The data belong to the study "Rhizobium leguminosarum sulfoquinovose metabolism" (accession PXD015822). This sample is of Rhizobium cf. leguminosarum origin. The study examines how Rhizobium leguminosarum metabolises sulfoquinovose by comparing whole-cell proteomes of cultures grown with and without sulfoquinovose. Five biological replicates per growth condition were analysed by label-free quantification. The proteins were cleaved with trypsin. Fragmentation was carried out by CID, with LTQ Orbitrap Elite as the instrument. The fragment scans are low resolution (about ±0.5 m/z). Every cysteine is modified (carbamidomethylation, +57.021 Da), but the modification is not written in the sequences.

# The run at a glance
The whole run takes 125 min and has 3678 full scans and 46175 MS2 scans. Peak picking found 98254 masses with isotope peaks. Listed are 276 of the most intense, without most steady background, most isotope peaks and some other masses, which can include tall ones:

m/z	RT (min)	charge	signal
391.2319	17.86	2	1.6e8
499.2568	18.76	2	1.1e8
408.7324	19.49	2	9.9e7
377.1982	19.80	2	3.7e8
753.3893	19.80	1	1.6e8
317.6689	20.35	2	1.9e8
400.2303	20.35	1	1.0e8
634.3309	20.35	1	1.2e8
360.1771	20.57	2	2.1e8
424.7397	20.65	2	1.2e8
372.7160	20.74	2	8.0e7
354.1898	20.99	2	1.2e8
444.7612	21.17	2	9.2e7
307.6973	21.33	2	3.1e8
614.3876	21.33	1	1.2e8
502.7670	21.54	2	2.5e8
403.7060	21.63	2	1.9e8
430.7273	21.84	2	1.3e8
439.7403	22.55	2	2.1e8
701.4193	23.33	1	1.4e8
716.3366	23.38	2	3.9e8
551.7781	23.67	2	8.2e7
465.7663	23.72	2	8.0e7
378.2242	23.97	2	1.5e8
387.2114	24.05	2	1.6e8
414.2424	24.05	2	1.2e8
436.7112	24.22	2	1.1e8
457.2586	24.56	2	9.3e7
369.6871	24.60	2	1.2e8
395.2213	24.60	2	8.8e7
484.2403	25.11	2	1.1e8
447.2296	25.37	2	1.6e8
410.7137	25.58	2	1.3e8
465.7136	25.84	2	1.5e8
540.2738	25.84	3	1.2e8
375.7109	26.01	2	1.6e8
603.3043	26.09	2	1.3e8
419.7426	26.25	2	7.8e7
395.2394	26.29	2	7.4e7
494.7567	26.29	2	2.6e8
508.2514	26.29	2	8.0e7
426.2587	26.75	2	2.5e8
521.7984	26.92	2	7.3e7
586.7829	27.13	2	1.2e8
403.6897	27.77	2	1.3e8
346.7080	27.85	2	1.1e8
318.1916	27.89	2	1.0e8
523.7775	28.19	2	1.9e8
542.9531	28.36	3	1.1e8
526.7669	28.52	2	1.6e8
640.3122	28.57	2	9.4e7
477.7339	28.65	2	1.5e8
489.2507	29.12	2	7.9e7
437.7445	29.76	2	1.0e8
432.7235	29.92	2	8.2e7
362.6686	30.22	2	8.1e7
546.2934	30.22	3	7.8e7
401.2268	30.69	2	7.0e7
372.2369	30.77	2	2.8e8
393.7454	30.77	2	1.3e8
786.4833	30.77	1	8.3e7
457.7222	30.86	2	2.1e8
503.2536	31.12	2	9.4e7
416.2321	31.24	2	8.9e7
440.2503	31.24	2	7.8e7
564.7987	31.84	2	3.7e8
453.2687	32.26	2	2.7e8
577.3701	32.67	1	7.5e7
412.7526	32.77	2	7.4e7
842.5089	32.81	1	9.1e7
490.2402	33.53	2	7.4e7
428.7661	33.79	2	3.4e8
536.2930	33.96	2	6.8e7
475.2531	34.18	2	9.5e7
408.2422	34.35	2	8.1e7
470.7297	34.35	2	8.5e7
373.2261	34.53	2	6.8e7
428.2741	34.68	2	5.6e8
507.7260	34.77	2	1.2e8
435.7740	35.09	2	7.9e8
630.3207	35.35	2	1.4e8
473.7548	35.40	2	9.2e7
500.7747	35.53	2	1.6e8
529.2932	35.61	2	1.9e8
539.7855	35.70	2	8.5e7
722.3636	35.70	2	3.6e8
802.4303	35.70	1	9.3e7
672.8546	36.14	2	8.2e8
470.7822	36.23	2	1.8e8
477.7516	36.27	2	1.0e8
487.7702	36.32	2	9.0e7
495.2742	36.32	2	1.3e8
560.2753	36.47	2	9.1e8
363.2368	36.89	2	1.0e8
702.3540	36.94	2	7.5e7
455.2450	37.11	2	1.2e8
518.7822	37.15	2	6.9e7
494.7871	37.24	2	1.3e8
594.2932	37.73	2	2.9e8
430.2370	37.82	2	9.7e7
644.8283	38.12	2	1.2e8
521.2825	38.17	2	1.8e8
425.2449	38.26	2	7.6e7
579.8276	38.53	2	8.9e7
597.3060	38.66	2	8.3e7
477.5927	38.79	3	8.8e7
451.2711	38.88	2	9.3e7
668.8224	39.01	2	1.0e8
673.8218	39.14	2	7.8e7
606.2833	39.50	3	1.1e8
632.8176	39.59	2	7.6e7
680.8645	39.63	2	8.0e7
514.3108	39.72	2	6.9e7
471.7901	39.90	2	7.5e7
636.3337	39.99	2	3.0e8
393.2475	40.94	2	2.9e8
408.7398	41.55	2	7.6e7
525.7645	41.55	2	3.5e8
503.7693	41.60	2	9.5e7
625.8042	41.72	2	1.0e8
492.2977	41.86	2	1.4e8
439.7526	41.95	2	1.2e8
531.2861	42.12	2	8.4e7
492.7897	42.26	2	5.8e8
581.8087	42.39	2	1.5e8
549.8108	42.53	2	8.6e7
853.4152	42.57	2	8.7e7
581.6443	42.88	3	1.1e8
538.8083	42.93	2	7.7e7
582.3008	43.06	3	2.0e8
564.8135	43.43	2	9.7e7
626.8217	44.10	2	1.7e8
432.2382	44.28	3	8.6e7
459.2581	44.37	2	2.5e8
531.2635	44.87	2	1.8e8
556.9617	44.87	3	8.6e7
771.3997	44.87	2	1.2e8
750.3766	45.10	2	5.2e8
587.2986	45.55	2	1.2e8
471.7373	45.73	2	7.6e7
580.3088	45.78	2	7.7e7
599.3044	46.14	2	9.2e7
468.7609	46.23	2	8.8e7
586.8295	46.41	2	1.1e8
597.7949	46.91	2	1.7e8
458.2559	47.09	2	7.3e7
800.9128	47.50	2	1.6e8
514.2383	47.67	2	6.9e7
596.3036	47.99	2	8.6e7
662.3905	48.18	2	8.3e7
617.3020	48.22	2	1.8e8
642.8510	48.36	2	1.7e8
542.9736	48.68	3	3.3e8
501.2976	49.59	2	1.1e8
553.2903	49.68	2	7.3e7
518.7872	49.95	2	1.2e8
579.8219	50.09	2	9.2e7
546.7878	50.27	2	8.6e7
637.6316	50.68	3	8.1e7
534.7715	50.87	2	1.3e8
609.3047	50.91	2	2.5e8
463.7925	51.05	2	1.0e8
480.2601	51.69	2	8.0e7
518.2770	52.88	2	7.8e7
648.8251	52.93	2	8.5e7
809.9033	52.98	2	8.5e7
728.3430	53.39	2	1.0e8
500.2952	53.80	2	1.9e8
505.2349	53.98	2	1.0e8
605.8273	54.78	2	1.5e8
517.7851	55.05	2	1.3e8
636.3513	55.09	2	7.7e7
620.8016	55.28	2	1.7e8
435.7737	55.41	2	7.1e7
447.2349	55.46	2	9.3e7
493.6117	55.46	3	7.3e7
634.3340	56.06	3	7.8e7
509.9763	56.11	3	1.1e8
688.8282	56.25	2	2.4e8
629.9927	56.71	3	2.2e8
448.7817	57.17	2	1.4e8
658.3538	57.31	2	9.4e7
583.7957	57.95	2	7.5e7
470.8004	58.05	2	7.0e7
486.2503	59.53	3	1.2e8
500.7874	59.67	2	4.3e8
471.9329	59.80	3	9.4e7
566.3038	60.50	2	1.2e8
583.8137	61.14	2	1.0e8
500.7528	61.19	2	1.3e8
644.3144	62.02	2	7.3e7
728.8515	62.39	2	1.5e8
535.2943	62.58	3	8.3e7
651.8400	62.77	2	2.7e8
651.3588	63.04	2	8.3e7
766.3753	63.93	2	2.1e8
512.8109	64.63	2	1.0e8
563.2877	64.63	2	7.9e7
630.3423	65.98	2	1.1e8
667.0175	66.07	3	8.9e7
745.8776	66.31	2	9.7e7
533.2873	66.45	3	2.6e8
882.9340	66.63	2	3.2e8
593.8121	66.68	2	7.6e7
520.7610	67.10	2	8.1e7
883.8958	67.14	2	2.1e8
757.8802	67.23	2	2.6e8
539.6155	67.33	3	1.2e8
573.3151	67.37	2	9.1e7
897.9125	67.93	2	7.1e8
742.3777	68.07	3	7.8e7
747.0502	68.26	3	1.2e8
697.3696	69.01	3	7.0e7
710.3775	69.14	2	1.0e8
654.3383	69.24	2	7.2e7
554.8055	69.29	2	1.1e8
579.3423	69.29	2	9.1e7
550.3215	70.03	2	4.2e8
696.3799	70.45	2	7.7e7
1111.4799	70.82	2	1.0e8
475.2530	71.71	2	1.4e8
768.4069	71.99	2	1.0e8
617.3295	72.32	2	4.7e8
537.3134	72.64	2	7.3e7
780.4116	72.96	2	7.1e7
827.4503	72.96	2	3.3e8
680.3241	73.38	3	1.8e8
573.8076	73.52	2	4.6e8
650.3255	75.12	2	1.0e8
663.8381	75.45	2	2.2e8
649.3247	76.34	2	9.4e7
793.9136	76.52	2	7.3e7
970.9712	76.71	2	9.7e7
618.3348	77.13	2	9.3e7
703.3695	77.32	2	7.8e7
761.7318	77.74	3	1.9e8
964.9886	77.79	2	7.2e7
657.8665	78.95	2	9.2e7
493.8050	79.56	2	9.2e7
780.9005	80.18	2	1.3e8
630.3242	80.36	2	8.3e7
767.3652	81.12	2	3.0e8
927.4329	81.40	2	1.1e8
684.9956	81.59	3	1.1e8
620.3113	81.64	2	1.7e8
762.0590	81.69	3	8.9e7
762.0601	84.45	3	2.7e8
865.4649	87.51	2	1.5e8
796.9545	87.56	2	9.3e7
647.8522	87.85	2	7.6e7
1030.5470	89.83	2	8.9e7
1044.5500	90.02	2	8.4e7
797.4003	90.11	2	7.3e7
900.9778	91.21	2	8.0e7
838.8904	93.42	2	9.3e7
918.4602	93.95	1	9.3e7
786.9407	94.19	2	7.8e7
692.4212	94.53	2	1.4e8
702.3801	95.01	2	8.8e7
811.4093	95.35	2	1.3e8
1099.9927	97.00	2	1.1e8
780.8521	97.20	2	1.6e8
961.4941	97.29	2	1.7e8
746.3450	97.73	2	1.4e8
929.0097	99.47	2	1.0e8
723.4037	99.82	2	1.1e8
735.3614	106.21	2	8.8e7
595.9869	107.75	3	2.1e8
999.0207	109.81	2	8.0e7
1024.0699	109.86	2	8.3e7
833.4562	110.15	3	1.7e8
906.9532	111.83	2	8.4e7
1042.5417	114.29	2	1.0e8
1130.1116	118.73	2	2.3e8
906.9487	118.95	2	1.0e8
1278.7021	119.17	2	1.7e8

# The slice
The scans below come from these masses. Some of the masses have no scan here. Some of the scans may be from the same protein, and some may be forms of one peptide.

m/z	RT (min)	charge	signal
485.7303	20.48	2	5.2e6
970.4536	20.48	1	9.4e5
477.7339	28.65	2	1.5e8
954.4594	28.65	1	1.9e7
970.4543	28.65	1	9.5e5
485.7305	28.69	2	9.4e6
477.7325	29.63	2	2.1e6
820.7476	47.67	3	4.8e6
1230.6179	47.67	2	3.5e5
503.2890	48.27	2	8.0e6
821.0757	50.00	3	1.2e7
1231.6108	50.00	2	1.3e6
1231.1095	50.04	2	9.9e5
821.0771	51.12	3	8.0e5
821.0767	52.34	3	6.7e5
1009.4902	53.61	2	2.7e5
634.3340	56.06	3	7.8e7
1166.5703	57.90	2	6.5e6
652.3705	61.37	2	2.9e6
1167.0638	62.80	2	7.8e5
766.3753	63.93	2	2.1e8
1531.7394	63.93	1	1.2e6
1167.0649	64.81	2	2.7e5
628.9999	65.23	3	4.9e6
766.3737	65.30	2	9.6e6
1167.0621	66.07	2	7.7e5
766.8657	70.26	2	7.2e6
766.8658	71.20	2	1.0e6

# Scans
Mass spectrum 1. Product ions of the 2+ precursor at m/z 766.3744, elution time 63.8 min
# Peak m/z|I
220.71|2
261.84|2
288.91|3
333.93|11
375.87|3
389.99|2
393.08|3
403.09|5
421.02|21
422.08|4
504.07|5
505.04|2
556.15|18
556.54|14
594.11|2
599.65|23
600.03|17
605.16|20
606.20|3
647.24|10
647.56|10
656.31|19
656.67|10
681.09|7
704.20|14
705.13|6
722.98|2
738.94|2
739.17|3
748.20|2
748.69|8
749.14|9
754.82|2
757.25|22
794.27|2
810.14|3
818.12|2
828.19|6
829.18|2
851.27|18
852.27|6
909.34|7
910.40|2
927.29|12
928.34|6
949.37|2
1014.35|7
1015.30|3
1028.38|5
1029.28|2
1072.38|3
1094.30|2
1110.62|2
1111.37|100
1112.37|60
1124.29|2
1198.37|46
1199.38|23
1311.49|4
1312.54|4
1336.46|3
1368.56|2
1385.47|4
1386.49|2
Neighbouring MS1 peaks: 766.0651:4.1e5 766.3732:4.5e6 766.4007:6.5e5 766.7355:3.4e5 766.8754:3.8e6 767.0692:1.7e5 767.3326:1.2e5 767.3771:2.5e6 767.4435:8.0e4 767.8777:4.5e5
Call: GYLSPYFVTNQDK, 0.99
Source protein: Chaperonin GroEL (groL, A0A7Y2W4X6, Rhizobium laguerreae)
Assigned peaks:
389.99 y3
504.07 y4
605.16 y5
704.20 y6
851.27 y7
1014.35 y8
1111.37 y9
556.15 y9++
1198.37 y10
599.65 y10++
1311.49 y11
656.31 y11++
333.93 b3
421.02 b4
681.09 b6
828.19 b7
927.29 b8
1028.38 b9
1385.47 b12
1094.30 y9-NH3
647.24 y11-H2O++
403.09 b4-H2O
810.14 b7-H2O
909.34 b8-H2O
393.08 a4
757.25 p-H2O++
422.08 b4 isotope
505.04 y4 isotope
606.20 y5 isotope
705.13 y6 isotope
829.18 b7 isotope
852.27 y7 isotope
910.40 b8-H2O isotope
928.34 b8 isotope
1015.30 y8 isotope
1029.28 b9 isotope
1112.37 y9 isotope
1199.38 y10 isotope
1386.49 b12 isotope

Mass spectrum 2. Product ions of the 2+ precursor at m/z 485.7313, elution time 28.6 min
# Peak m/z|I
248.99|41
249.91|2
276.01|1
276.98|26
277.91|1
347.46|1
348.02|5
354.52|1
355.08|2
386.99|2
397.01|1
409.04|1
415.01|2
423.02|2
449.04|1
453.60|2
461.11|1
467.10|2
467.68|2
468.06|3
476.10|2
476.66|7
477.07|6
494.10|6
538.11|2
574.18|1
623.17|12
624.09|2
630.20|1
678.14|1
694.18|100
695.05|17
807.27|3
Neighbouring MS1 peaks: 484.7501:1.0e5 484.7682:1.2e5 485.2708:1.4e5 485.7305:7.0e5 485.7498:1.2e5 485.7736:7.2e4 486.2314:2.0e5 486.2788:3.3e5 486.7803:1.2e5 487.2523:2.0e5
Call: YLAEAM[Oxidation]EK, 0.99
Source protein: Chaperonin GroEL (groL, A0A7Y2W4X6, Rhizobium laguerreae)
Assigned peaks:
276.01 y2
423.02 y3
494.10 y4
623.17 y5
694.18 y6
807.27 y7
276.98 b2
348.02 b3
476.10 y4-H2O
248.99 a2
476.66 p-H2O++
624.09 y5 isotope
695.05 y6 isotope

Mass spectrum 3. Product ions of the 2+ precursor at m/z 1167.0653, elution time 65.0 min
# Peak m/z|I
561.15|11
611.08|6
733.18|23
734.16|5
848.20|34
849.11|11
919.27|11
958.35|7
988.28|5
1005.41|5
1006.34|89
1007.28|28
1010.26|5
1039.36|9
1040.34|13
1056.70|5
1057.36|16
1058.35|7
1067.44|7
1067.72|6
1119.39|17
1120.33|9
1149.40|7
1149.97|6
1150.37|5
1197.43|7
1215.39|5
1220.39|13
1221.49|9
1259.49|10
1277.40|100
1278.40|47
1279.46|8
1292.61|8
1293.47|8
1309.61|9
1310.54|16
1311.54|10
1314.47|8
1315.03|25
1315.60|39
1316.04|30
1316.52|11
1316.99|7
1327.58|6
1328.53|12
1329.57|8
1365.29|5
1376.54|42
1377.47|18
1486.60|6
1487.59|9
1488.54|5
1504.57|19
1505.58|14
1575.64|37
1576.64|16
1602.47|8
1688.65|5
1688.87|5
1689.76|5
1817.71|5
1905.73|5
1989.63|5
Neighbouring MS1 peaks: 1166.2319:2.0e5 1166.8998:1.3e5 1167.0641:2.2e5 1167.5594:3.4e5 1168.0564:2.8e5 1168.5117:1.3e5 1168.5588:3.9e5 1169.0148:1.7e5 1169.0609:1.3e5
Call: ISNNSEIAQVGTISAN[Deamidated]GDSEIGR, 0.95
Source protein: Chaperonin GroEL (groL, A0A7Y2W4X6, Rhizobium laguerreae)
Assigned peaks:
561.15 y5
733.18 y7
848.20 y8
919.27 y9
1006.34 y10
1119.39 y11
1220.39 y12
1277.40 y13
1376.54 y14
1504.57 y15
1575.64 y16
1688.65 y17
1817.71 y18
1327.58 b13
988.28 y10-H2O
1259.49 y13-H2O
1486.60 y15-H2O
1487.59 y15-NH3
1039.36 b10-NH3
1197.43 b12-NH3
1309.61 b13-H2O
1310.54 b13-NH3
734.16 y7 isotope
849.11 y8 isotope
1007.28 y10 isotope
1120.33 y11 isotope
1221.49 y12 isotope
1278.40 y13 isotope
1311.54 b13-NH3 isotope
1377.47 y14 isotope
1488.54 y15-NH3 isotope
1505.58 y15 isotope
1576.64 y16 isotope

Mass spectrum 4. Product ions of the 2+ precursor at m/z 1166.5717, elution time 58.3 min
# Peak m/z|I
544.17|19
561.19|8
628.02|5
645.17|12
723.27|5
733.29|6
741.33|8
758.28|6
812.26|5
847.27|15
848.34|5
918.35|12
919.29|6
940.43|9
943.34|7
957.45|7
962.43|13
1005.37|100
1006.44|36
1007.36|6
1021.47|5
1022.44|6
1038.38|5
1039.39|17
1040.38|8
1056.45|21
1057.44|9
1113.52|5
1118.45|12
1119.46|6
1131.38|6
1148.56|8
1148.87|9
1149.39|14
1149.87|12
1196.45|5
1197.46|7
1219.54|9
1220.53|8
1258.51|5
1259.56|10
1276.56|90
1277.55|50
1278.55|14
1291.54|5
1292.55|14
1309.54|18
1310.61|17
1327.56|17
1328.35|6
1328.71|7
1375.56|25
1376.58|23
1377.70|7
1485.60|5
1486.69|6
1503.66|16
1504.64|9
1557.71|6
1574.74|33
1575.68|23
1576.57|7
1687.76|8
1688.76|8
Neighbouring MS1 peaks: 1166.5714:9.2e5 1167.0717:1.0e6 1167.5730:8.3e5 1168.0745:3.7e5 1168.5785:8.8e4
Compared with scan 3, the neutral mass is about 0.99 Da lighter. Recurring here: that scan's b13, y5 and y7.
Call: ISNNSEIAQVGTISANGDSEIGR, 0.99
Source protein: Chaperonin GroEL (groL, A0A7Y2W4X6, Rhizobium laguerreae)
Assigned peaks:
561.19 y5
733.29 y7
847.27 y8
918.35 y9
1005.37 y10
1118.45 y11
1219.54 y12
1276.56 y13
1375.56 y14
1503.66 y15
1574.74 y16
1687.76 y17
645.17 b6
758.28 b7
957.45 b9
1056.45 b10
1113.52 b11
1327.56 b13
544.17 y5-NH3
1258.51 y13-H2O
1259.56 y13-NH3
1486.69 y15-NH3
1557.71 y16-NH3
943.34 y19-H2O++
628.02 b6-NH3
741.33 b7-NH3
812.26 b8-NH3
940.43 b9-NH3
1038.38 b10-H2O
1039.39 b10-NH3
1196.45 b12-H2O
1197.46 b12-NH3
1309.54 b13-H2O
848.34 y8 isotope
919.29 y9 isotope
1006.44 y10 isotope
1040.38 b10-NH3 isotope
1057.44 b10 isotope
1119.46 y11 isotope
1220.53 y12 isotope
1277.55 y13 isotope
1376.58 y14 isotope
1504.64 y15 isotope
1575.68 y16 isotope
1688.76 y17 isotope

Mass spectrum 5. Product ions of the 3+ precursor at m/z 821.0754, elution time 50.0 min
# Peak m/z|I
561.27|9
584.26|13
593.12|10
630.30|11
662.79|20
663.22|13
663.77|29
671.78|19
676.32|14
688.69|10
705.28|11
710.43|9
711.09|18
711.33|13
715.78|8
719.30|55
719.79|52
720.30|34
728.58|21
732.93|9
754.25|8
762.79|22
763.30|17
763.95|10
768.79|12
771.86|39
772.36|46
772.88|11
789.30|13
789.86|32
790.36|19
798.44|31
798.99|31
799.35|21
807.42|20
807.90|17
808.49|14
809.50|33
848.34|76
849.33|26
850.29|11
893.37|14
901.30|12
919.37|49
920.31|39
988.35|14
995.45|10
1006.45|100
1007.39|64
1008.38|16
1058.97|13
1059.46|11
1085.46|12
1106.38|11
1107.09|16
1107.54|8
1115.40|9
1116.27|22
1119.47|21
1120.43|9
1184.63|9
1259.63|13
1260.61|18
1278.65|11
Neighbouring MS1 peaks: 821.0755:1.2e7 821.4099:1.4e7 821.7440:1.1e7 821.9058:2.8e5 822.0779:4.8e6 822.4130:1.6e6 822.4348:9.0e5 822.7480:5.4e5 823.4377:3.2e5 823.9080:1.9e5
Against scan 3, this peptide measures about 128.09 Da heavier. Recurring here: scan 3's y5, y8, y9, y10 and y11.
Call: KISNNSEIAQVGTISAN[Deamidated]GDSEIGR, 0.98
Source protein: Chaperonin GroEL (groL, A0A7Y2W4X6, Rhizobium laguerreae)
Assigned peaks:
561.27 y5
676.32 y6
848.34 y8
919.37 y9
1006.45 y10
1119.47 y11
1085.46 b10
1184.63 b11
671.78 b13++
728.58 b14++
772.36 b15++
807.42 b16++
893.37 b18++
1058.97 b21++
988.35 y10-H2O
798.44 b16-H2O++
849.33 y8 isotope
1007.39 y10 isotope
1120.43 y11 isotope

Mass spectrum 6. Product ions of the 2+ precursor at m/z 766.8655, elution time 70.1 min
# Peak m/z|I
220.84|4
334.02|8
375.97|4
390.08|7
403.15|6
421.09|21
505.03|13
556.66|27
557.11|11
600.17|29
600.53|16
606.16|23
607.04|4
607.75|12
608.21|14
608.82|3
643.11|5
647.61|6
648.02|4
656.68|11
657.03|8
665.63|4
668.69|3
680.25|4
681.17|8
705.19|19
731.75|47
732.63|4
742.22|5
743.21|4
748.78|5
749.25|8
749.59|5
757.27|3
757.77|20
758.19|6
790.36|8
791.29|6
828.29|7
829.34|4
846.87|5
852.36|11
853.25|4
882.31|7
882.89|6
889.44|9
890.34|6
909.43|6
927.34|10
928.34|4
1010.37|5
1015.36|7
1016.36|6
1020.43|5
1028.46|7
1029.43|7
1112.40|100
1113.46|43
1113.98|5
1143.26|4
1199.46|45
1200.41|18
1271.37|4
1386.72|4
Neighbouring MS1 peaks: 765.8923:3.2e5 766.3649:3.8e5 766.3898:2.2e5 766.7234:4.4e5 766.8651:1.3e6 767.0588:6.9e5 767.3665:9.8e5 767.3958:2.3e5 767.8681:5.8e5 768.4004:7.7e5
Against scan 1, the neutral mass is about 0.98 Da heavier. Shared peaks include that scan's b3, b4, b6, b7, b8, b9, y3 and y11++.
Call: GYLSPYFVTN[Deamidated]QDK, 0.95
Source protein: Chaperonin GroEL (groL, A0A7Y2W4X6, Rhizobium laguerreae)
Assigned peaks:
390.08 y3
505.03 y4
606.16 y5
705.19 y6
852.36 y7
1015.36 y8
1112.40 y9
556.66 y9++
1199.46 y10
600.17 y10++
656.68 y11++
220.84 b2
334.02 b3
421.09 b4
681.17 b6
828.29 b7
927.34 b8
1028.46 b9
1271.37 b11
403.15 b4-H2O
909.43 b8-H2O
1010.37 b9-H2O
757.77 p-H2O++
607.04 y5 isotope
829.34 b7 isotope
853.25 y7 isotope
928.34 b8 isotope
1016.36 y8 isotope
1113.46 y9 isotope
1200.41 y10 isotope

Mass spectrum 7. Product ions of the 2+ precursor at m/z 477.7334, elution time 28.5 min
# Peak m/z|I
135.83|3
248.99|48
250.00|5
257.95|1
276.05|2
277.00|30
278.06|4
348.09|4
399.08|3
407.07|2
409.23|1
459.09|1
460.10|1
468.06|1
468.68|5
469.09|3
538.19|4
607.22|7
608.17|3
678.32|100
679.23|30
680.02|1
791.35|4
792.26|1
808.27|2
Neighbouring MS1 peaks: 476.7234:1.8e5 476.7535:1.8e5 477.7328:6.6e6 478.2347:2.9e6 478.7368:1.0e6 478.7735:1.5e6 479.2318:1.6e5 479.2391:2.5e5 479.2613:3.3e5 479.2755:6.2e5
Relative to scan 2, the neutral mass is about 16.00 Da lighter. The peaks in common include that scan's b2, b3 and y2. Moved by the same mass: that scan's y3 to 407.07, y5 to 607.22, y6 to 678.32, y7 to 791.35.
Call: YLAEAMEK, 0.99
Source protein: Chaperonin GroEL (groL, A0A7Y2W4X6, Rhizobium laguerreae)
Assigned peaks:
276.05 y2
407.07 y3
607.22 y5
678.32 y6
791.35 y7
277.00 b2
348.09 b3
808.27 b7
248.99 a2
468.68 p-H2O++
608.17 y5 isotope
792.26 y7 isotope

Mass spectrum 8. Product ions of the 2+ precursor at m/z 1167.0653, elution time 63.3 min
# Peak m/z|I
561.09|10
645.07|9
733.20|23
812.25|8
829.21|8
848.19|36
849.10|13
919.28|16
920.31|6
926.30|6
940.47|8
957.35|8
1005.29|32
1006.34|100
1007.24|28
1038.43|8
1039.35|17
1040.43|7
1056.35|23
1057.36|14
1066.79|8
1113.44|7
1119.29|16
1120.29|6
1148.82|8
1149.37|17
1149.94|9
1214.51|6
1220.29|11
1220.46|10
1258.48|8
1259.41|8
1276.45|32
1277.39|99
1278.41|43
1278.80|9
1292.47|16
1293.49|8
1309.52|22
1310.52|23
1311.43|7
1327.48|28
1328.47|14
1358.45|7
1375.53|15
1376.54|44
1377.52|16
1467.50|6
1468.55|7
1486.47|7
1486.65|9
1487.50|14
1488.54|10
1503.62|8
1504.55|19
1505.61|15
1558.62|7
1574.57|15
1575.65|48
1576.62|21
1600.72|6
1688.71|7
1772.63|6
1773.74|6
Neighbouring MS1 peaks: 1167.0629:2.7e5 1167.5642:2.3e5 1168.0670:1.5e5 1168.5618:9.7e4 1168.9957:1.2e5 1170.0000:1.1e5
Same precursor as scan 3, but 2 min earlier. The peaks in common include that scan's y10, y11, y12, y13, y14, y15, y16 and y17.
Call: ISNNSEIAQVGTISAN[Deamidated]GDSEIGR, 0.99
Source protein: Chaperonin GroEL (groL, A0A7Y2W4X6, Rhizobium laguerreae)
Assigned peaks:
561.09 y5
733.20 y7
848.19 y8
919.28 y9
1006.34 y10
1119.29 y11
1220.29 y12
1277.39 y13
1376.54 y14
1504.55 y15
1575.65 y16
1688.71 y17
1066.79 y21++
645.07 b6
829.21 b8
957.35 b9
1056.35 b10
1113.44 b11
1214.51 b12
1327.48 b13
1600.72 b16
1772.63 b18
1358.45 y14-H2O
1486.65 y15-H2O
1487.50 y15-NH3
1558.62 y16-NH3
812.25 b8-NH3
940.47 b9-NH3
1038.43 b10-H2O
1039.35 b10-NH3
1309.52 b13-H2O
1310.52 b13-NH3
1467.50 b15-H2O
1468.55 b15-NH3
849.10 y8 isotope
920.31 y9 isotope
1007.24 y10 isotope
1040.43 b10-NH3 isotope
1057.36 b10 isotope
1120.29 y11 isotope
1278.41 y13 isotope
1311.43 b13-NH3 isotope
1328.47 b13 isotope
1377.52 y14 isotope
1488.54 y15-NH3 isotope
1505.61 y15 isotope
1576.62 y16 isotope
1773.74 b18 isotope

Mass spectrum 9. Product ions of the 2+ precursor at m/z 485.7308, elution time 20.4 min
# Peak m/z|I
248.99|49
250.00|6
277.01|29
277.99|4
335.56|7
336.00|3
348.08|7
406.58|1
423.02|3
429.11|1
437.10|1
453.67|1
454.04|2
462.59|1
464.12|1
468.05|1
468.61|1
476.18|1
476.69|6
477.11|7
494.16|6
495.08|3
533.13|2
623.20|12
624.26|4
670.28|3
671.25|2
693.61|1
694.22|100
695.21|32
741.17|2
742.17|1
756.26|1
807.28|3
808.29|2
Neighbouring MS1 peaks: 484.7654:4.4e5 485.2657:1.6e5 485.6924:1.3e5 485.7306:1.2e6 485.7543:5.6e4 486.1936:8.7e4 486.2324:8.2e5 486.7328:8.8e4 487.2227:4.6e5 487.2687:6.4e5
The same precursor as scan 2, but 8 min earlier. The peaks in common include that scan's b2, b3, y3, y4, y5, y6 and y7.
Call: YLAEAM[Oxidation]EK, 0.99
Source protein: Chaperonin GroEL (groL, A0A7Y2W4X6, Rhizobium laguerreae)
Assigned peaks:
423.02 y3
494.16 y4
623.20 y5
694.22 y6
807.28 y7
277.01 b2
348.08 b3
248.99 a2
476.69 p-H2O++
495.08 y4 isotope
624.26 y5 isotope
808.29 y7 isotope

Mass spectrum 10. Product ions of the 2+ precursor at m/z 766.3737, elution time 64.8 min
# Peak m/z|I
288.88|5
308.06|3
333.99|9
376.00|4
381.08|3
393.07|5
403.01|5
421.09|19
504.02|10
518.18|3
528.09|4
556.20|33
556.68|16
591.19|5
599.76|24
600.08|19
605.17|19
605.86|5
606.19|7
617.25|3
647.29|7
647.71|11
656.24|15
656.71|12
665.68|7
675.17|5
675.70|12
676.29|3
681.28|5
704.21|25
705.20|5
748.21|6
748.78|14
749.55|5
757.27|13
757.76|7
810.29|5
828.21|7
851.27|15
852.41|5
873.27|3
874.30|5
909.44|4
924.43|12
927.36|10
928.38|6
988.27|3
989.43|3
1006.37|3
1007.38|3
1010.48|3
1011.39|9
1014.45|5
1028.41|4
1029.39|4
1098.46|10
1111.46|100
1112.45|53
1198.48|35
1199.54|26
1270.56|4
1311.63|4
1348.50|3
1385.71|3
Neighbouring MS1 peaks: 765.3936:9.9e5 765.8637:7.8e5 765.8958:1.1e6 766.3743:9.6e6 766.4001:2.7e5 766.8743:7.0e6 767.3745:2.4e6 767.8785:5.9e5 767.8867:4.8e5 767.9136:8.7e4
The same precursor as scan 1. The peaks in common include that scan's y7, y8, y9, y9++, y10, y10++, y11 and y11++.
Call: GYLSPYFVTNQDK, 0.99
Source protein: Chaperonin GroEL (groL, A0A7Y2W4X6, Rhizobium laguerreae)
Assigned peaks:
504.02 y4
605.17 y5
704.21 y6
851.27 y7
1014.45 y8
1111.46 y9
556.20 y9++
1198.48 y10
599.76 y10++
1311.63 y11
656.24 y11++
333.99 b3
421.09 b4
518.18 b5
681.28 b6
828.21 b7
927.36 b8
1028.41 b9
1270.56 b11
403.01 b4-H2O
810.29 b7-H2O
909.44 b8-H2O
1010.48 b9-H2O
1011.39 b9-NH3
393.07 a4
757.27 p-H2O++
705.20 y6 isotope
852.41 y7 isotope
928.38 b8 isotope
1112.45 y9 isotope
1199.54 y10 isotope

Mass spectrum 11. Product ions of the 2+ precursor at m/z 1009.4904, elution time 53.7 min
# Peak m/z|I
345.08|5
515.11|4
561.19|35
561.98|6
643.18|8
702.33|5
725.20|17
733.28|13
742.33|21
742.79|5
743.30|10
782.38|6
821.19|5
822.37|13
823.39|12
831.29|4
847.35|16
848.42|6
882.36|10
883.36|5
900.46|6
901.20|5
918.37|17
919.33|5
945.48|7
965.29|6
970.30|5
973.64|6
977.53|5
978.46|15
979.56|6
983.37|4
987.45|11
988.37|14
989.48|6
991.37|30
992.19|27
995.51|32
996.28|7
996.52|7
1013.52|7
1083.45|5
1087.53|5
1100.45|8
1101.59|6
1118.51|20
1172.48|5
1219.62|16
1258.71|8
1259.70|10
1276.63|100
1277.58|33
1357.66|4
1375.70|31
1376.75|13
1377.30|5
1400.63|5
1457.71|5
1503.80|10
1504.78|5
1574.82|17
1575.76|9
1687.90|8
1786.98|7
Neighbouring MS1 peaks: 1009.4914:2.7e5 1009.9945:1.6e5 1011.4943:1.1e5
Relative to scan 4, the neutral mass is about 314.16 Da lighter. The peaks in common include that scan's y9, y11, y12, y13, y14, y15, y16 and y17. Moved by the same mass: scan 4's b9 to 643.18 (b6 here), b10 to 742.33 (b7 here), b13 to 1013.52 (b10 here).
Call: NSEIAQVGTISANGDSEIGR, 0.99
Source protein: Chaperonin GroEL (groL, A0A7Y2W4X6, Rhizobium laguerreae)
Assigned peaks:
345.08 y3
561.19 y5
733.28 y7
847.35 y8
918.37 y9
1118.51 y11
1219.62 y12
1276.63 y13
1375.70 y14
1503.80 y15
1574.82 y16
1687.90 y17
515.11 b5
643.18 b6
742.33 b7
1013.52 b10
1100.45 b11
1457.71 b15
1786.98 b18
987.45 y10-H2O
988.37 y10-NH3
1357.66 y14-H2O
725.20 b7-NH3
782.38 b8-NH3
882.36 b9-H2O
995.51 b10-H2O
1083.45 b11-NH3
848.42 y8 isotope
919.33 y9 isotope
989.48 y10-NH3 isotope
1101.59 b11 isotope
1277.58 y13 isotope
1376.75 y14 isotope
1504.78 y15 isotope
1575.76 y16 isotope

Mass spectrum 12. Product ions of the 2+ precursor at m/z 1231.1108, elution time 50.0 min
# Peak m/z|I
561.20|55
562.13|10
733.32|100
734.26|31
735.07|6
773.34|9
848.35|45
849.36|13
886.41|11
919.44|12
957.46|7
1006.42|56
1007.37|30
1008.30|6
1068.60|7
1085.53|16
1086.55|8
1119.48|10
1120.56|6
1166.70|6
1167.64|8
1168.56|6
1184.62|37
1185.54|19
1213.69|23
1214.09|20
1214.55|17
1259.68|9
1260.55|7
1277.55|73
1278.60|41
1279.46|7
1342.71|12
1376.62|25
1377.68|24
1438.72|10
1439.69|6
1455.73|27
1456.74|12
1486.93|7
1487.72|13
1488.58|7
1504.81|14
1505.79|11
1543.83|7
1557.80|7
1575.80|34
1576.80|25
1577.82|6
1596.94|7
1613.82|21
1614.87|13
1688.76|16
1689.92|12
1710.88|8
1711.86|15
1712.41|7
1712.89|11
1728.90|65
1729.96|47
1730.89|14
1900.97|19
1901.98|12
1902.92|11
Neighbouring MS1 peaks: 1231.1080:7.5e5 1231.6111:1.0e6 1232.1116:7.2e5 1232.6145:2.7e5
Same neutral mass as scan 5, at another charge and at about the same time. Recurring here: scan 5's b10, b11, y5, y8, y9, y10 and y11.
Call: KISNNSEIAQVGTISAN[Deamidated]GDSEIGR, 0.99
Source protein: Chaperonin GroEL (groL, A0A7Y2W4X6, Rhizobium laguerreae)
Assigned peaks:
561.20 y5
733.32 y7
848.35 y8
919.44 y9
1006.42 y10
1119.48 y11
1277.55 y13
1376.62 y14
1504.81 y15
1575.80 y16
1688.76 y17
773.34 b7
886.41 b8
957.46 b9
1085.53 b10
1184.62 b11
1342.71 b13
1455.73 b14
1613.82 b16
1728.90 b17
1900.97 b19
1487.72 y15-NH3
1557.80 y16-H2O
1068.60 b10-NH3
1166.70 b11-H2O
1167.64 b11-NH3
1438.72 b14-NH3
1596.94 b16-NH3
1710.88 b17-H2O
1711.86 b17-NH3
562.13 y5 isotope
734.26 y7 isotope
849.36 y8 isotope
1007.37 y10 isotope
1086.55 b10 isotope
1120.56 y11 isotope
1168.56 b11-NH3 isotope
1185.54 b11 isotope
1278.60 y13 isotope
1377.68 y14 isotope
1439.69 b14-NH3 isotope
1456.74 b14 isotope
1488.58 y15-NH3 isotope
1505.79 y15 isotope
1576.80 y16 isotope
1614.87 b16 isotope
1689.92 y17 isotope
1729.96 b17 isotope
1901.98 b19 isotope

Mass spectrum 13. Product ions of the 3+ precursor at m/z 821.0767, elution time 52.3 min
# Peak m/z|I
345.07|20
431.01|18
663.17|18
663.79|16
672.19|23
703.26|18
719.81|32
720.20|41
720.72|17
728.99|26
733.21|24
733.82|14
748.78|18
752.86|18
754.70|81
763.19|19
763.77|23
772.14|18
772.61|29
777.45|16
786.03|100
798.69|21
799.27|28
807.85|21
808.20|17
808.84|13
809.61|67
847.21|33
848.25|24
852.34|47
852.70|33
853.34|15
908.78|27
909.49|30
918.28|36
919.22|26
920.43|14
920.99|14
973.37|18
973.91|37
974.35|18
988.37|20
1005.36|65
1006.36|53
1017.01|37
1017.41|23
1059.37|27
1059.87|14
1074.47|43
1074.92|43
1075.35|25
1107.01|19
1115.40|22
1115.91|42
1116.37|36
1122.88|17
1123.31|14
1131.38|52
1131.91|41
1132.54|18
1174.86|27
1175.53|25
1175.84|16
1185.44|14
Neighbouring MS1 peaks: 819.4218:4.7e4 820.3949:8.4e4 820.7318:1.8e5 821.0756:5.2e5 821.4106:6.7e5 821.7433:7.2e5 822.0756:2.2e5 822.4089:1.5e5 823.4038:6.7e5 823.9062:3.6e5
Call: KISNN[Deamidated]SEIAQVGTISANGDSEIGR, 0.25; else KISN[Deamidated]NSEIAQVGTISANGDSEIGR, 0.25; else KISNNSEIAQ[Deamidated]VGTISANGDSEIGR, 0.20; else KISNNSEIAQVGTISAN[Deamidated]GDSEIGR, 0.10
Source protein: Chaperonin GroEL (groL, A0A7Y2W4X6, Rhizobium laguerreae)
Assigned peaks (best match):
345.07 y3
733.21 y7
847.21 y8
918.28 y9
1005.36 y10
908.78 y18++
1185.44 b11
672.19 b13++
728.99 b14++
772.61 b15++
807.85 b16++
1059.37 b21++
1115.91 b22++
988.37 y10-NH3
919.22 y9 isotope
1006.36 y10 isotope

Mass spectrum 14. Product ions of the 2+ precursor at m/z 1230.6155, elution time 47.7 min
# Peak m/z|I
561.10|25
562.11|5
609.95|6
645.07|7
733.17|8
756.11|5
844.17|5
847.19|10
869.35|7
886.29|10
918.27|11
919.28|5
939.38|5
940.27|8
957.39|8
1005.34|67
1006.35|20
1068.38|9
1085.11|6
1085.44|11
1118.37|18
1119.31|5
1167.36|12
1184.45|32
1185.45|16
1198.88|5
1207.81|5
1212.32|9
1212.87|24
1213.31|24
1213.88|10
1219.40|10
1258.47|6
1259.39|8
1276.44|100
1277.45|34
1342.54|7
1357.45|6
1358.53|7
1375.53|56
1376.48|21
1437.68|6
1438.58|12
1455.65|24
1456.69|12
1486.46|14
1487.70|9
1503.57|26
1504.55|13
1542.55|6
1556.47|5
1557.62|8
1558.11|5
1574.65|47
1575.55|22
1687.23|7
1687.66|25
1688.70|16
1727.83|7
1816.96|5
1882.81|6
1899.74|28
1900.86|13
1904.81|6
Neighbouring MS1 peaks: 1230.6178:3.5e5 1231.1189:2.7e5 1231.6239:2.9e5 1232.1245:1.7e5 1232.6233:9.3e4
Compared with scan 5, this peptide measures about 0.99 Da lighter. The peaks in common include scan 5's b10, b11 and y5.
Call: KISNNSEIAQVGTISANGDSEIGR, 0.99
Source protein: Chaperonin GroEL (groL, A0A7Y2W4X6, Rhizobium laguerreae)
Assigned peaks:
561.10 y5
733.17 y7
847.19 y8
918.27 y9
1005.34 y10
1118.37 y11
1219.40 y12
1276.44 y13
1375.53 y14
1503.57 y15
1574.65 y16
1687.66 y17
844.17 y17++
886.29 b8
957.39 b9
1085.44 b10
1184.45 b11
1342.54 b13
1455.65 b14
1542.55 b15
1727.83 b17
1899.74 b19
1258.47 y13-H2O
1259.39 y13-NH3
1357.45 y14-H2O
1358.53 y14-NH3
1486.46 y15-NH3
1556.47 y16-H2O
1557.62 y16-NH3
756.11 b7-NH3
869.35 b8-NH3
939.38 b9-H2O
940.27 b9-NH3
1068.38 b10-NH3
1167.36 b11-NH3
1437.68 b14-H2O
1438.58 b14-NH3
1882.81 b19-NH3
562.11 y5 isotope
919.28 y9 isotope
1006.35 y10 isotope
1119.31 y11 isotope
1185.45 b11 isotope
1277.45 y13 isotope
1376.48 y14 isotope
1456.69 b14 isotope
1504.55 y15 isotope
1575.55 y16 isotope
1688.70 y17 isotope
1900.86 b19 isotope

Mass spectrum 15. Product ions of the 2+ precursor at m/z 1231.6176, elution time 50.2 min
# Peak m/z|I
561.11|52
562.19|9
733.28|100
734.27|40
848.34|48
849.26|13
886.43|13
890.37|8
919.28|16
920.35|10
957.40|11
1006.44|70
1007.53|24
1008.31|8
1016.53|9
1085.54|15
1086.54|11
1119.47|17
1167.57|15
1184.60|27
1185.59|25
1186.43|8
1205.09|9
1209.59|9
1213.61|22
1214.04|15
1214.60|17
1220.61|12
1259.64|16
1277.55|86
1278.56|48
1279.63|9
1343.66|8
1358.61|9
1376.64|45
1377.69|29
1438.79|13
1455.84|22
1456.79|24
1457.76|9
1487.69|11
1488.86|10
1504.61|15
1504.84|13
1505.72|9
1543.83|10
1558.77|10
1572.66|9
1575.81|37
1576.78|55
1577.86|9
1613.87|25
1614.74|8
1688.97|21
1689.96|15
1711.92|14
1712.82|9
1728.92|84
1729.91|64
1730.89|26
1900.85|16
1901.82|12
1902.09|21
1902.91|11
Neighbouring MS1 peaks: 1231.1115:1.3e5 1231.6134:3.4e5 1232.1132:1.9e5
Call: KISNNSEIAQVGTISAN[Deamidated]GDSEIGR picked at isotope +1, 0.90
Source protein: Chaperonin GroEL (groL, A0A7Y2W4X6, Rhizobium laguerreae)
Assigned peaks:
561.11 y5
733.28 y7
848.34 y8
919.28 y9
1006.44 y10
1119.47 y11
1220.61 y12
1277.55 y13
1376.64 y14
1504.61 y15
1575.81 y16
1688.97 y17
886.43 b8
957.40 b9
1085.54 b10
1184.60 b11
1455.84 b14
1613.87 b16
1728.92 b17
1900.85 b19
1358.61 y14-H2O
1487.69 y15-NH3
1167.57 b11-NH3
1438.79 b14-NH3
1711.92 b17-NH3
1213.61 a12
562.19 y5 isotope
734.27 y7 isotope
849.26 y8 isotope
920.35 y9 isotope
1007.53 y10 isotope
1086.54 b10 isotope
1185.59 b11 isotope
1278.56 y13 isotope
1377.69 y14 isotope
1456.79 b14 isotope
1488.86 y15-NH3 isotope
1614.74 b16 isotope
1689.96 y17 isotope
1712.82 b17-NH3 isotope
1729.91 b17 isotope
1901.82 b19 isotope

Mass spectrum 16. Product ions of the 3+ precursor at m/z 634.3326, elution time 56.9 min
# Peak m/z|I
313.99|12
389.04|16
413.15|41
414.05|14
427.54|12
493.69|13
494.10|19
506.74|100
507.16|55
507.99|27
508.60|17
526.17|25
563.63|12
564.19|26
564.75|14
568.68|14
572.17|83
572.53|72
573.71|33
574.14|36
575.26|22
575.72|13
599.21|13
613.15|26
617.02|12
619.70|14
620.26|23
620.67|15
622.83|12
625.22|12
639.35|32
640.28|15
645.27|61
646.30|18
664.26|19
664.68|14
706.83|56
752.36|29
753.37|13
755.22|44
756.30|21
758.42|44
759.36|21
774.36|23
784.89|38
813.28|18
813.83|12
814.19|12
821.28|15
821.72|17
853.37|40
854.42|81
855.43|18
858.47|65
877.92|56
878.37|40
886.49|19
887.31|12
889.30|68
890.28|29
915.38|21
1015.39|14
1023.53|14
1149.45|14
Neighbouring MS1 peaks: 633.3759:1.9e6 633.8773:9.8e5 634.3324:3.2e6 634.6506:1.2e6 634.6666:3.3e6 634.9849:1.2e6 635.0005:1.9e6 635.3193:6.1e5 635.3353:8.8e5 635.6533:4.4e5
Call: M[Oxidation]RVELEDPYILIHEK, 0.65; else M[Oxidation]RVELEDPYILLHEK, 0.30
Source protein: Chaperonin GroEL (groL, A0A7Y2W4X6, Rhizobium laguerreae)
Assigned peaks (best match):
413.15 y3
526.17 y4
639.35 y5
752.36 y6
915.38 y7
506.74 y8++
564.19 y9++
645.27 b5
774.36 b6
889.30 b7
493.69 b8++
1149.45 b9
575.72 b9++
813.28 b13++
878.37 b14++
622.83 b10-H2O++
414.05 y3 isotope
640.28 y5 isotope
646.30 b5 isotope
753.37 y6 isotope
890.28 b7 isotope

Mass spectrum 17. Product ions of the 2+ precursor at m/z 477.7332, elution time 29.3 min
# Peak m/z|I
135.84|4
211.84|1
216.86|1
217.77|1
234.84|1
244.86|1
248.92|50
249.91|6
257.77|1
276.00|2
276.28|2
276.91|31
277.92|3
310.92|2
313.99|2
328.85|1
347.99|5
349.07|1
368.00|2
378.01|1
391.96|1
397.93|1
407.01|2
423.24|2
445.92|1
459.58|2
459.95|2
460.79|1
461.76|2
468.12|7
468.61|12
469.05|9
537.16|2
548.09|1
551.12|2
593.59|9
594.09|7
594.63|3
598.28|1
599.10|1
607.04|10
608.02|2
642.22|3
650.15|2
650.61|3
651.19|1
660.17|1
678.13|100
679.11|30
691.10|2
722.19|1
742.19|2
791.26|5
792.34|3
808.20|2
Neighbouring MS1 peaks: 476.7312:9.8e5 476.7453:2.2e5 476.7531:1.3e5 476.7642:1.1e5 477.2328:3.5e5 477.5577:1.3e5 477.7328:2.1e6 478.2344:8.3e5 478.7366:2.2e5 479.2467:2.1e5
The same precursor as scan 7. The peaks in common include that scan's b2, b3, y3, y5, y6 and y7.
Call: YLAEAMEK, 0.99
Source protein: Chaperonin GroEL (groL, A0A7Y2W4X6, Rhizobium laguerreae)
Assigned peaks:
407.01 y3
607.04 y5
678.13 y6
791.26 y7
276.91 b2
347.99 b3
248.92 a2
468.61 p-H2O++
608.02 y5 isotope
792.34 y7 isotope

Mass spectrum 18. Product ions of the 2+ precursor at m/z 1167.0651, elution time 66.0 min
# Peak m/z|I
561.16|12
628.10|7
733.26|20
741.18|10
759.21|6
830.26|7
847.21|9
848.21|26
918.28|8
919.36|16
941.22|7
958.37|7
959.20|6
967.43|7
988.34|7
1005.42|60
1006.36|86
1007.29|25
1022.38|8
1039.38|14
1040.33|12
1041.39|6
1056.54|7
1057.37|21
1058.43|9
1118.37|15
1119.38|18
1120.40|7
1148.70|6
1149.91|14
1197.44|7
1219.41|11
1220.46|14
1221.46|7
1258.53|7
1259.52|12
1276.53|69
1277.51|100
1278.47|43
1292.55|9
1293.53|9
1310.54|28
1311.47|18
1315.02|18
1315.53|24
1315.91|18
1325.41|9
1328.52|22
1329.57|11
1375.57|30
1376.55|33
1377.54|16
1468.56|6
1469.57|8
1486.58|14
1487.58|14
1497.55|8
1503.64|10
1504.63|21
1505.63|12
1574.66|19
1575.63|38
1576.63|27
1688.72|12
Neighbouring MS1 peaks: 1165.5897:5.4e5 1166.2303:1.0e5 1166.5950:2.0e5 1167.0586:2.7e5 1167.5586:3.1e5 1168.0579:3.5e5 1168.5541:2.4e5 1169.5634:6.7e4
Call: ISNN[Deamidated]SEIAQVGTISANGDSEIGR, 0.45; else ISN[Deamidated]NSEIAQVGTISANGDSEIGR, 0.40; else ISNNSEIAQ[Deamidated]VGTISANGDSEIGR, 0.10
Source protein: Chaperonin GroEL (groL, A0A7Y2W4X6, Rhizobium laguerreae)
Assigned peaks (best match):
561.16 y5
733.26 y7
847.21 y8
918.28 y9
1005.42 y10
1118.37 y11
1219.41 y12
1276.53 y13
1375.57 y14
1503.64 y15
1574.66 y16
759.21 b7
958.37 b9
1057.37 b10
1328.52 b13
988.34 y10-NH3
1258.53 y13-H2O
1259.52 y13-NH3
628.10 b6-H2O
741.18 b7-H2O
941.22 b9-NH3
1039.38 b10-H2O
1197.44 b12-H2O
1310.54 b13-H2O
1468.56 b15-H2O
1469.57 b15-NH3
1486.58 b15 or y15-NH3
1058.43 b10 isotope
1311.47 b13-H2O isotope
1329.57 b13 isotope

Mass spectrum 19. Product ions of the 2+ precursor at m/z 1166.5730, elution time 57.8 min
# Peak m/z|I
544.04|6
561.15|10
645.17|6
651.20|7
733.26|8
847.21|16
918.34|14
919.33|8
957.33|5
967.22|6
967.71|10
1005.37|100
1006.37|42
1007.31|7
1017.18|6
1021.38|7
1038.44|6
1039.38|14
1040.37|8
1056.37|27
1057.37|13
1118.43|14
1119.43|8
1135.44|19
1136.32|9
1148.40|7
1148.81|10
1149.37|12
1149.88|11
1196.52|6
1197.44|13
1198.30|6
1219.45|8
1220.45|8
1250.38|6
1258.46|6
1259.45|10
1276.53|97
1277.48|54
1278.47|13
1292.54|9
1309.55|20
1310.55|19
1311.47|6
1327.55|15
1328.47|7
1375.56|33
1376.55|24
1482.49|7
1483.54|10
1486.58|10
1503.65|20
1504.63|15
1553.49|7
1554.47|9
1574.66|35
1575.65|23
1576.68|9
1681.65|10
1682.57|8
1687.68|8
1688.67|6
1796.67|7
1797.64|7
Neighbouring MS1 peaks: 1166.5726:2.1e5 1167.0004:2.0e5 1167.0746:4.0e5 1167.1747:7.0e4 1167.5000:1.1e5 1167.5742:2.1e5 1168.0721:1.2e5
Same precursor as scan 4. Recurring here: that scan's y10, y11, y12, y13, y14, y15, y16 and y17.
Call: ISNNSEIAQVGTISANGDSEIGR, 0.99
Source protein: Chaperonin GroEL (groL, A0A7Y2W4X6, Rhizobium laguerreae)
Assigned peaks:
561.15 y5
733.26 y7
847.21 y8
918.34 y9
1005.37 y10
1118.43 y11
1219.45 y12
1276.53 y13
1375.56 y14
1503.65 y15
1574.66 y16
1687.68 y17
645.17 b6
957.33 b9
1056.37 b10
1327.55 b13
1258.46 y13-H2O
1259.45 y13-NH3
1486.58 y15-NH3
1038.44 b10-H2O
1039.38 b10-NH3
1196.52 b12-H2O
1197.44 b12-NH3
1309.55 b13-H2O
919.33 y9 isotope
1006.37 y10 isotope
1040.37 b10-NH3 isotope
1057.37 b10 isotope
1119.43 y11 isotope
1198.30 b12-NH3 isotope
1220.45 y12 isotope
1277.48 y13 isotope
1328.47 b13 isotope
1376.55 y14 isotope
1504.63 y15 isotope
1575.65 y16 isotope
1688.67 y17 isotope

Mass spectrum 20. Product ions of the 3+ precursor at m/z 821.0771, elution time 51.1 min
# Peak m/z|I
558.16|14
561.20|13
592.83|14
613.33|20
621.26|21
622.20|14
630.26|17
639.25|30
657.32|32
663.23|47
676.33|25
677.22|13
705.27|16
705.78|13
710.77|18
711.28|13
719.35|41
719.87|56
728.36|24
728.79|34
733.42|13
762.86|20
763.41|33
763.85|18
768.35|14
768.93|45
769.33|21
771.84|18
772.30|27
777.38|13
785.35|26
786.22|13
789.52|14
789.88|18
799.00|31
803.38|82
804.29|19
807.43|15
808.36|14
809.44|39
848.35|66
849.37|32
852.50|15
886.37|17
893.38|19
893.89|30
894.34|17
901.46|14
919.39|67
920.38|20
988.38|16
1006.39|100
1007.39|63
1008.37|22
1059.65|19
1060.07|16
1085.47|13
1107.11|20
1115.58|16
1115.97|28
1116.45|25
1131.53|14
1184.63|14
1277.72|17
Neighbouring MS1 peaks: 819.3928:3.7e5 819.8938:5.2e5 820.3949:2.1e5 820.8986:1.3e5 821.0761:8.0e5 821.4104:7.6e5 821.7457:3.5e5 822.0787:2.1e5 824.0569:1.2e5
The same neutral mass as scan 12, at another charge. The peaks in common include scan 12's b10, b11, y5, y7, y8, y9, y10 and y13.
Call: KISNNSEIAQVGTISAN[Deamidated]GDSEIGR, 0.90
Source protein: Chaperonin GroEL (groL, A0A7Y2W4X6, Rhizobium laguerreae)
Assigned peaks:
561.20 y5
676.33 y6
733.42 y7
848.35 y8
919.39 y9
1006.39 y10
1277.72 y13
639.25 y13++
886.37 b8
1085.47 b10
1184.63 b11
592.83 b11++
621.26 b12++
728.79 b14++
771.84 b15++
807.43 b16++
893.89 b18++
1115.58 b22++
988.38 y10-H2O
677.22 y6 isotope
849.37 y8 isotope
920.38 y9 isotope
1007.39 y10 isotope

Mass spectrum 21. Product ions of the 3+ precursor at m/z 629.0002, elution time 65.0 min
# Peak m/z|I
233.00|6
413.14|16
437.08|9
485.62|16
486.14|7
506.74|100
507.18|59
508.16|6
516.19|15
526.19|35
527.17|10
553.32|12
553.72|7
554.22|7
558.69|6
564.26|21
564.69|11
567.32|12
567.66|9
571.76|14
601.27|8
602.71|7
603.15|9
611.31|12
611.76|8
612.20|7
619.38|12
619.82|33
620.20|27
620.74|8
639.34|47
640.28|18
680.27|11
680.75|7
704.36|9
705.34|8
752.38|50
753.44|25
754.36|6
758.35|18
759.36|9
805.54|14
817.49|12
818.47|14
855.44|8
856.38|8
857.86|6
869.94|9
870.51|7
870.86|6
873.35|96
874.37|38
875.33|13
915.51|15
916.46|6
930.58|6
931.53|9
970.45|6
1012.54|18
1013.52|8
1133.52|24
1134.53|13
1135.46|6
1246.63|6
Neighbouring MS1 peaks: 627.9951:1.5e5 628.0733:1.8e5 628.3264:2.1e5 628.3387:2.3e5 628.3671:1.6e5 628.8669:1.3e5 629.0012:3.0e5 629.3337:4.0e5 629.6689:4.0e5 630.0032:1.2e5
Call: MRVELEDPYILIHEK, 0.65; else MRVELEDPYILLHEK, 0.30
Source protein: Chaperonin GroEL (groL, A0A7Y2W4X6, Rhizobium laguerreae)
Assigned peaks (best match):
413.14 y3
526.19 y4
639.34 y5
752.38 y6
915.51 y7
1012.54 y8
506.74 y8++
564.26 y9++
516.19 b4
758.35 b6
873.35 b7
437.08 b7++
970.45 b8
485.62 b8++
1133.52 b9
567.32 b9++
1246.63 b10
680.27 b11++
805.54 b13++
869.94 b14++
619.82 y10-H2O++
611.31 b5-H2O
855.44 b7-H2O
856.38 b7-NH3
601.27 a5
527.17 y4 isotope
640.28 y5 isotope
753.44 y6 isotope
759.36 b6 isotope
874.37 b7 isotope
916.46 y7 isotope
1013.52 y8 isotope
1134.53 b9 isotope

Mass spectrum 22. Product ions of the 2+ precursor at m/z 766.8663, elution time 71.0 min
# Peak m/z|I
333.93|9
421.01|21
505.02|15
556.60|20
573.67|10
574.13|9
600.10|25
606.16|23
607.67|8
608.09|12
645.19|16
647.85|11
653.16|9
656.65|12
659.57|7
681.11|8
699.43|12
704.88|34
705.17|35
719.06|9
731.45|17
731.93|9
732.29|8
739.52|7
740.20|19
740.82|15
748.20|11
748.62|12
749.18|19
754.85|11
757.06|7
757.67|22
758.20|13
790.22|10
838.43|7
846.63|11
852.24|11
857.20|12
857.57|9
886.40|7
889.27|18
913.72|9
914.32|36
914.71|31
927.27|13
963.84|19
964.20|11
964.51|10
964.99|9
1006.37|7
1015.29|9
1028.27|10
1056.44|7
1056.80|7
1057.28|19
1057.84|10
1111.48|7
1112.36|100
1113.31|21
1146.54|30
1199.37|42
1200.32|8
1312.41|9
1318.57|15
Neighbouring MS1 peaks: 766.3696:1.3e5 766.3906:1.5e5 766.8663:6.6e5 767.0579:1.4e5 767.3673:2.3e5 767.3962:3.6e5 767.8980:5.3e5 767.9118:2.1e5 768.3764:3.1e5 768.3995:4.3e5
Same precursor as scan 6. Shared peaks include that scan's y6, y7, y8, y9, y9++, y10, y10++ and y11++.
Call: GYLSPYFVTN[Deamidated]QDK, 0.75; else GYLSPYFVTNQ[Deamidated]DK, 0.20
Source protein: Chaperonin GroEL (groL, A0A7Y2W4X6, Rhizobium laguerreae)
Assigned peaks (best match):
505.02 y4
606.16 y5
705.17 y6
852.24 y7
1015.29 y8
1112.36 y9
556.60 y9++
1199.37 y10
600.10 y10++
1312.41 y11
656.65 y11++
333.93 b3
421.01 b4
681.11 b6
927.27 b8
1028.27 b9
653.16 a6
757.67 p-H2O++
1113.31 y9 isotope
1200.32 y10 isotope

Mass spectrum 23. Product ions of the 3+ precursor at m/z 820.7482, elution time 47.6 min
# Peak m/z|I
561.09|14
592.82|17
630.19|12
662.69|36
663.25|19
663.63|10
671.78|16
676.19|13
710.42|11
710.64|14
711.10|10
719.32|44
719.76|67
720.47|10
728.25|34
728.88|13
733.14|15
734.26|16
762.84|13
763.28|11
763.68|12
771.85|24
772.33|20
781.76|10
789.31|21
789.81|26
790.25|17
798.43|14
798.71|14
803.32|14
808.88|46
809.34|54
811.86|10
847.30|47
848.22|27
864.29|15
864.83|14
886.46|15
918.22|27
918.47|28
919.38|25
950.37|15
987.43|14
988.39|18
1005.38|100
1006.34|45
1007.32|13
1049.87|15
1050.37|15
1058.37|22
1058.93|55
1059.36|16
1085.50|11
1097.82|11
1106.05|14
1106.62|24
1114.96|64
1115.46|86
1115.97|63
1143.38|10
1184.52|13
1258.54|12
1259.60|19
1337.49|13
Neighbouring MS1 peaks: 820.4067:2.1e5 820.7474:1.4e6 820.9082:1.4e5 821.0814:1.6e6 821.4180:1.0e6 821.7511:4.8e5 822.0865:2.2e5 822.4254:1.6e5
The same neutral mass as scan 14, in a different charge state and at about the same time. The peaks in common include scan 14's b8, b10, b11, y5, y7, y8, y9 and y10.
Call: KISNNSEIAQVGTISANGDSEIGR, 0.99
Source protein: Chaperonin GroEL (groL, A0A7Y2W4X6, Rhizobium laguerreae)
Assigned peaks:
561.09 y5
676.19 y6
733.14 y7
847.30 y8
918.47 y9
1005.38 y10
886.46 b8
1085.50 b10
1184.52 b11
592.82 b11++
671.78 b13++
728.25 b14++
771.85 b15++
864.29 b17++
950.37 b19++
1058.93 b21++
1115.46 b22++
987.43 y10-H2O
988.39 y10-NH3
719.32 b14-H2O++
848.22 y8 isotope
1006.34 y10 isotope

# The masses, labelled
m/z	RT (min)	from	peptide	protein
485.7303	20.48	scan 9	YLAEAM[Oxidation]EK	groL
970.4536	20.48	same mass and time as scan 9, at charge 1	YLAEAM[Oxidation]EK	groL
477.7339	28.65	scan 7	YLAEAMEK	groL
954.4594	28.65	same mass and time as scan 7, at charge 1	YLAEAMEK	groL
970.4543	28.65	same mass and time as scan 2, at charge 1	YLAEAM[Oxidation]EK	groL
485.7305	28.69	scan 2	YLAEAM[Oxidation]EK	groL
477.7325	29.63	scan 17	YLAEAMEK	groL
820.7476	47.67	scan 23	KISNNSEIAQVGTISANGDSEIGR	groL
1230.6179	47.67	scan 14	KISNNSEIAQVGTISANGDSEIGR	groL
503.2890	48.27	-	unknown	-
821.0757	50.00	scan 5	KISNNSEIAQVGTISAN[Deamidated]GDSEIGR	groL
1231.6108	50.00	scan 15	KISNNSEIAQVGTISAN[Deamidated]GDSEIGR picked at isotope +1	groL
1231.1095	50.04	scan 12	KISNNSEIAQVGTISAN[Deamidated]GDSEIGR	groL
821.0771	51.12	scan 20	KISNNSEIAQVGTISAN[Deamidated]GDSEIGR	groL
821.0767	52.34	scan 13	KISNN[Deamidated]SEIAQVGTISANGDSEIGR (site uncertain)	groL
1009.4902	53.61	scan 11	NSEIAQVGTISANGDSEIGR	groL
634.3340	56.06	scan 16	M[Oxidation]RVELEDPYILIHEK (I or L uncertain)	groL
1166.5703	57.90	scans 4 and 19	ISNNSEIAQVGTISANGDSEIGR	groL
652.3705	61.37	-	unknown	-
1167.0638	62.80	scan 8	ISNNSEIAQVGTISAN[Deamidated]GDSEIGR	groL
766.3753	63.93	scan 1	GYLSPYFVTNQDK	groL
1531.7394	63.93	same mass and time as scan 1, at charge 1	GYLSPYFVTNQDK	groL
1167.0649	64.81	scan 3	ISNNSEIAQVGTISAN[Deamidated]GDSEIGR	groL
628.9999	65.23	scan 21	MRVELEDPYILIHEK (I or L uncertain)	groL
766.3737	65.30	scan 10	GYLSPYFVTNQDK	groL
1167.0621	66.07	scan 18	ISNN[Deamidated]SEIAQVGTISANGDSEIGR (site uncertain)	groL
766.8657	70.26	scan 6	GYLSPYFVTN[Deamidated]QDK	groL
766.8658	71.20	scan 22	GYLSPYFVTN[Deamidated]QDK (site uncertain)	groL

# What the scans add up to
- Scans 1, 2, 3, 4, 5, 6, 7, 8, 9, 10, 11, 12, 13, 14, 15, 16, 17, 18, 19, 20, 21, 22 and 23: 6 peptides of Chaperonin GroEL (groL, A0A7Y2W4X6, Rhizobium laguerreae). These scans cover residues 137-168 and 198-225 of its 542 residues.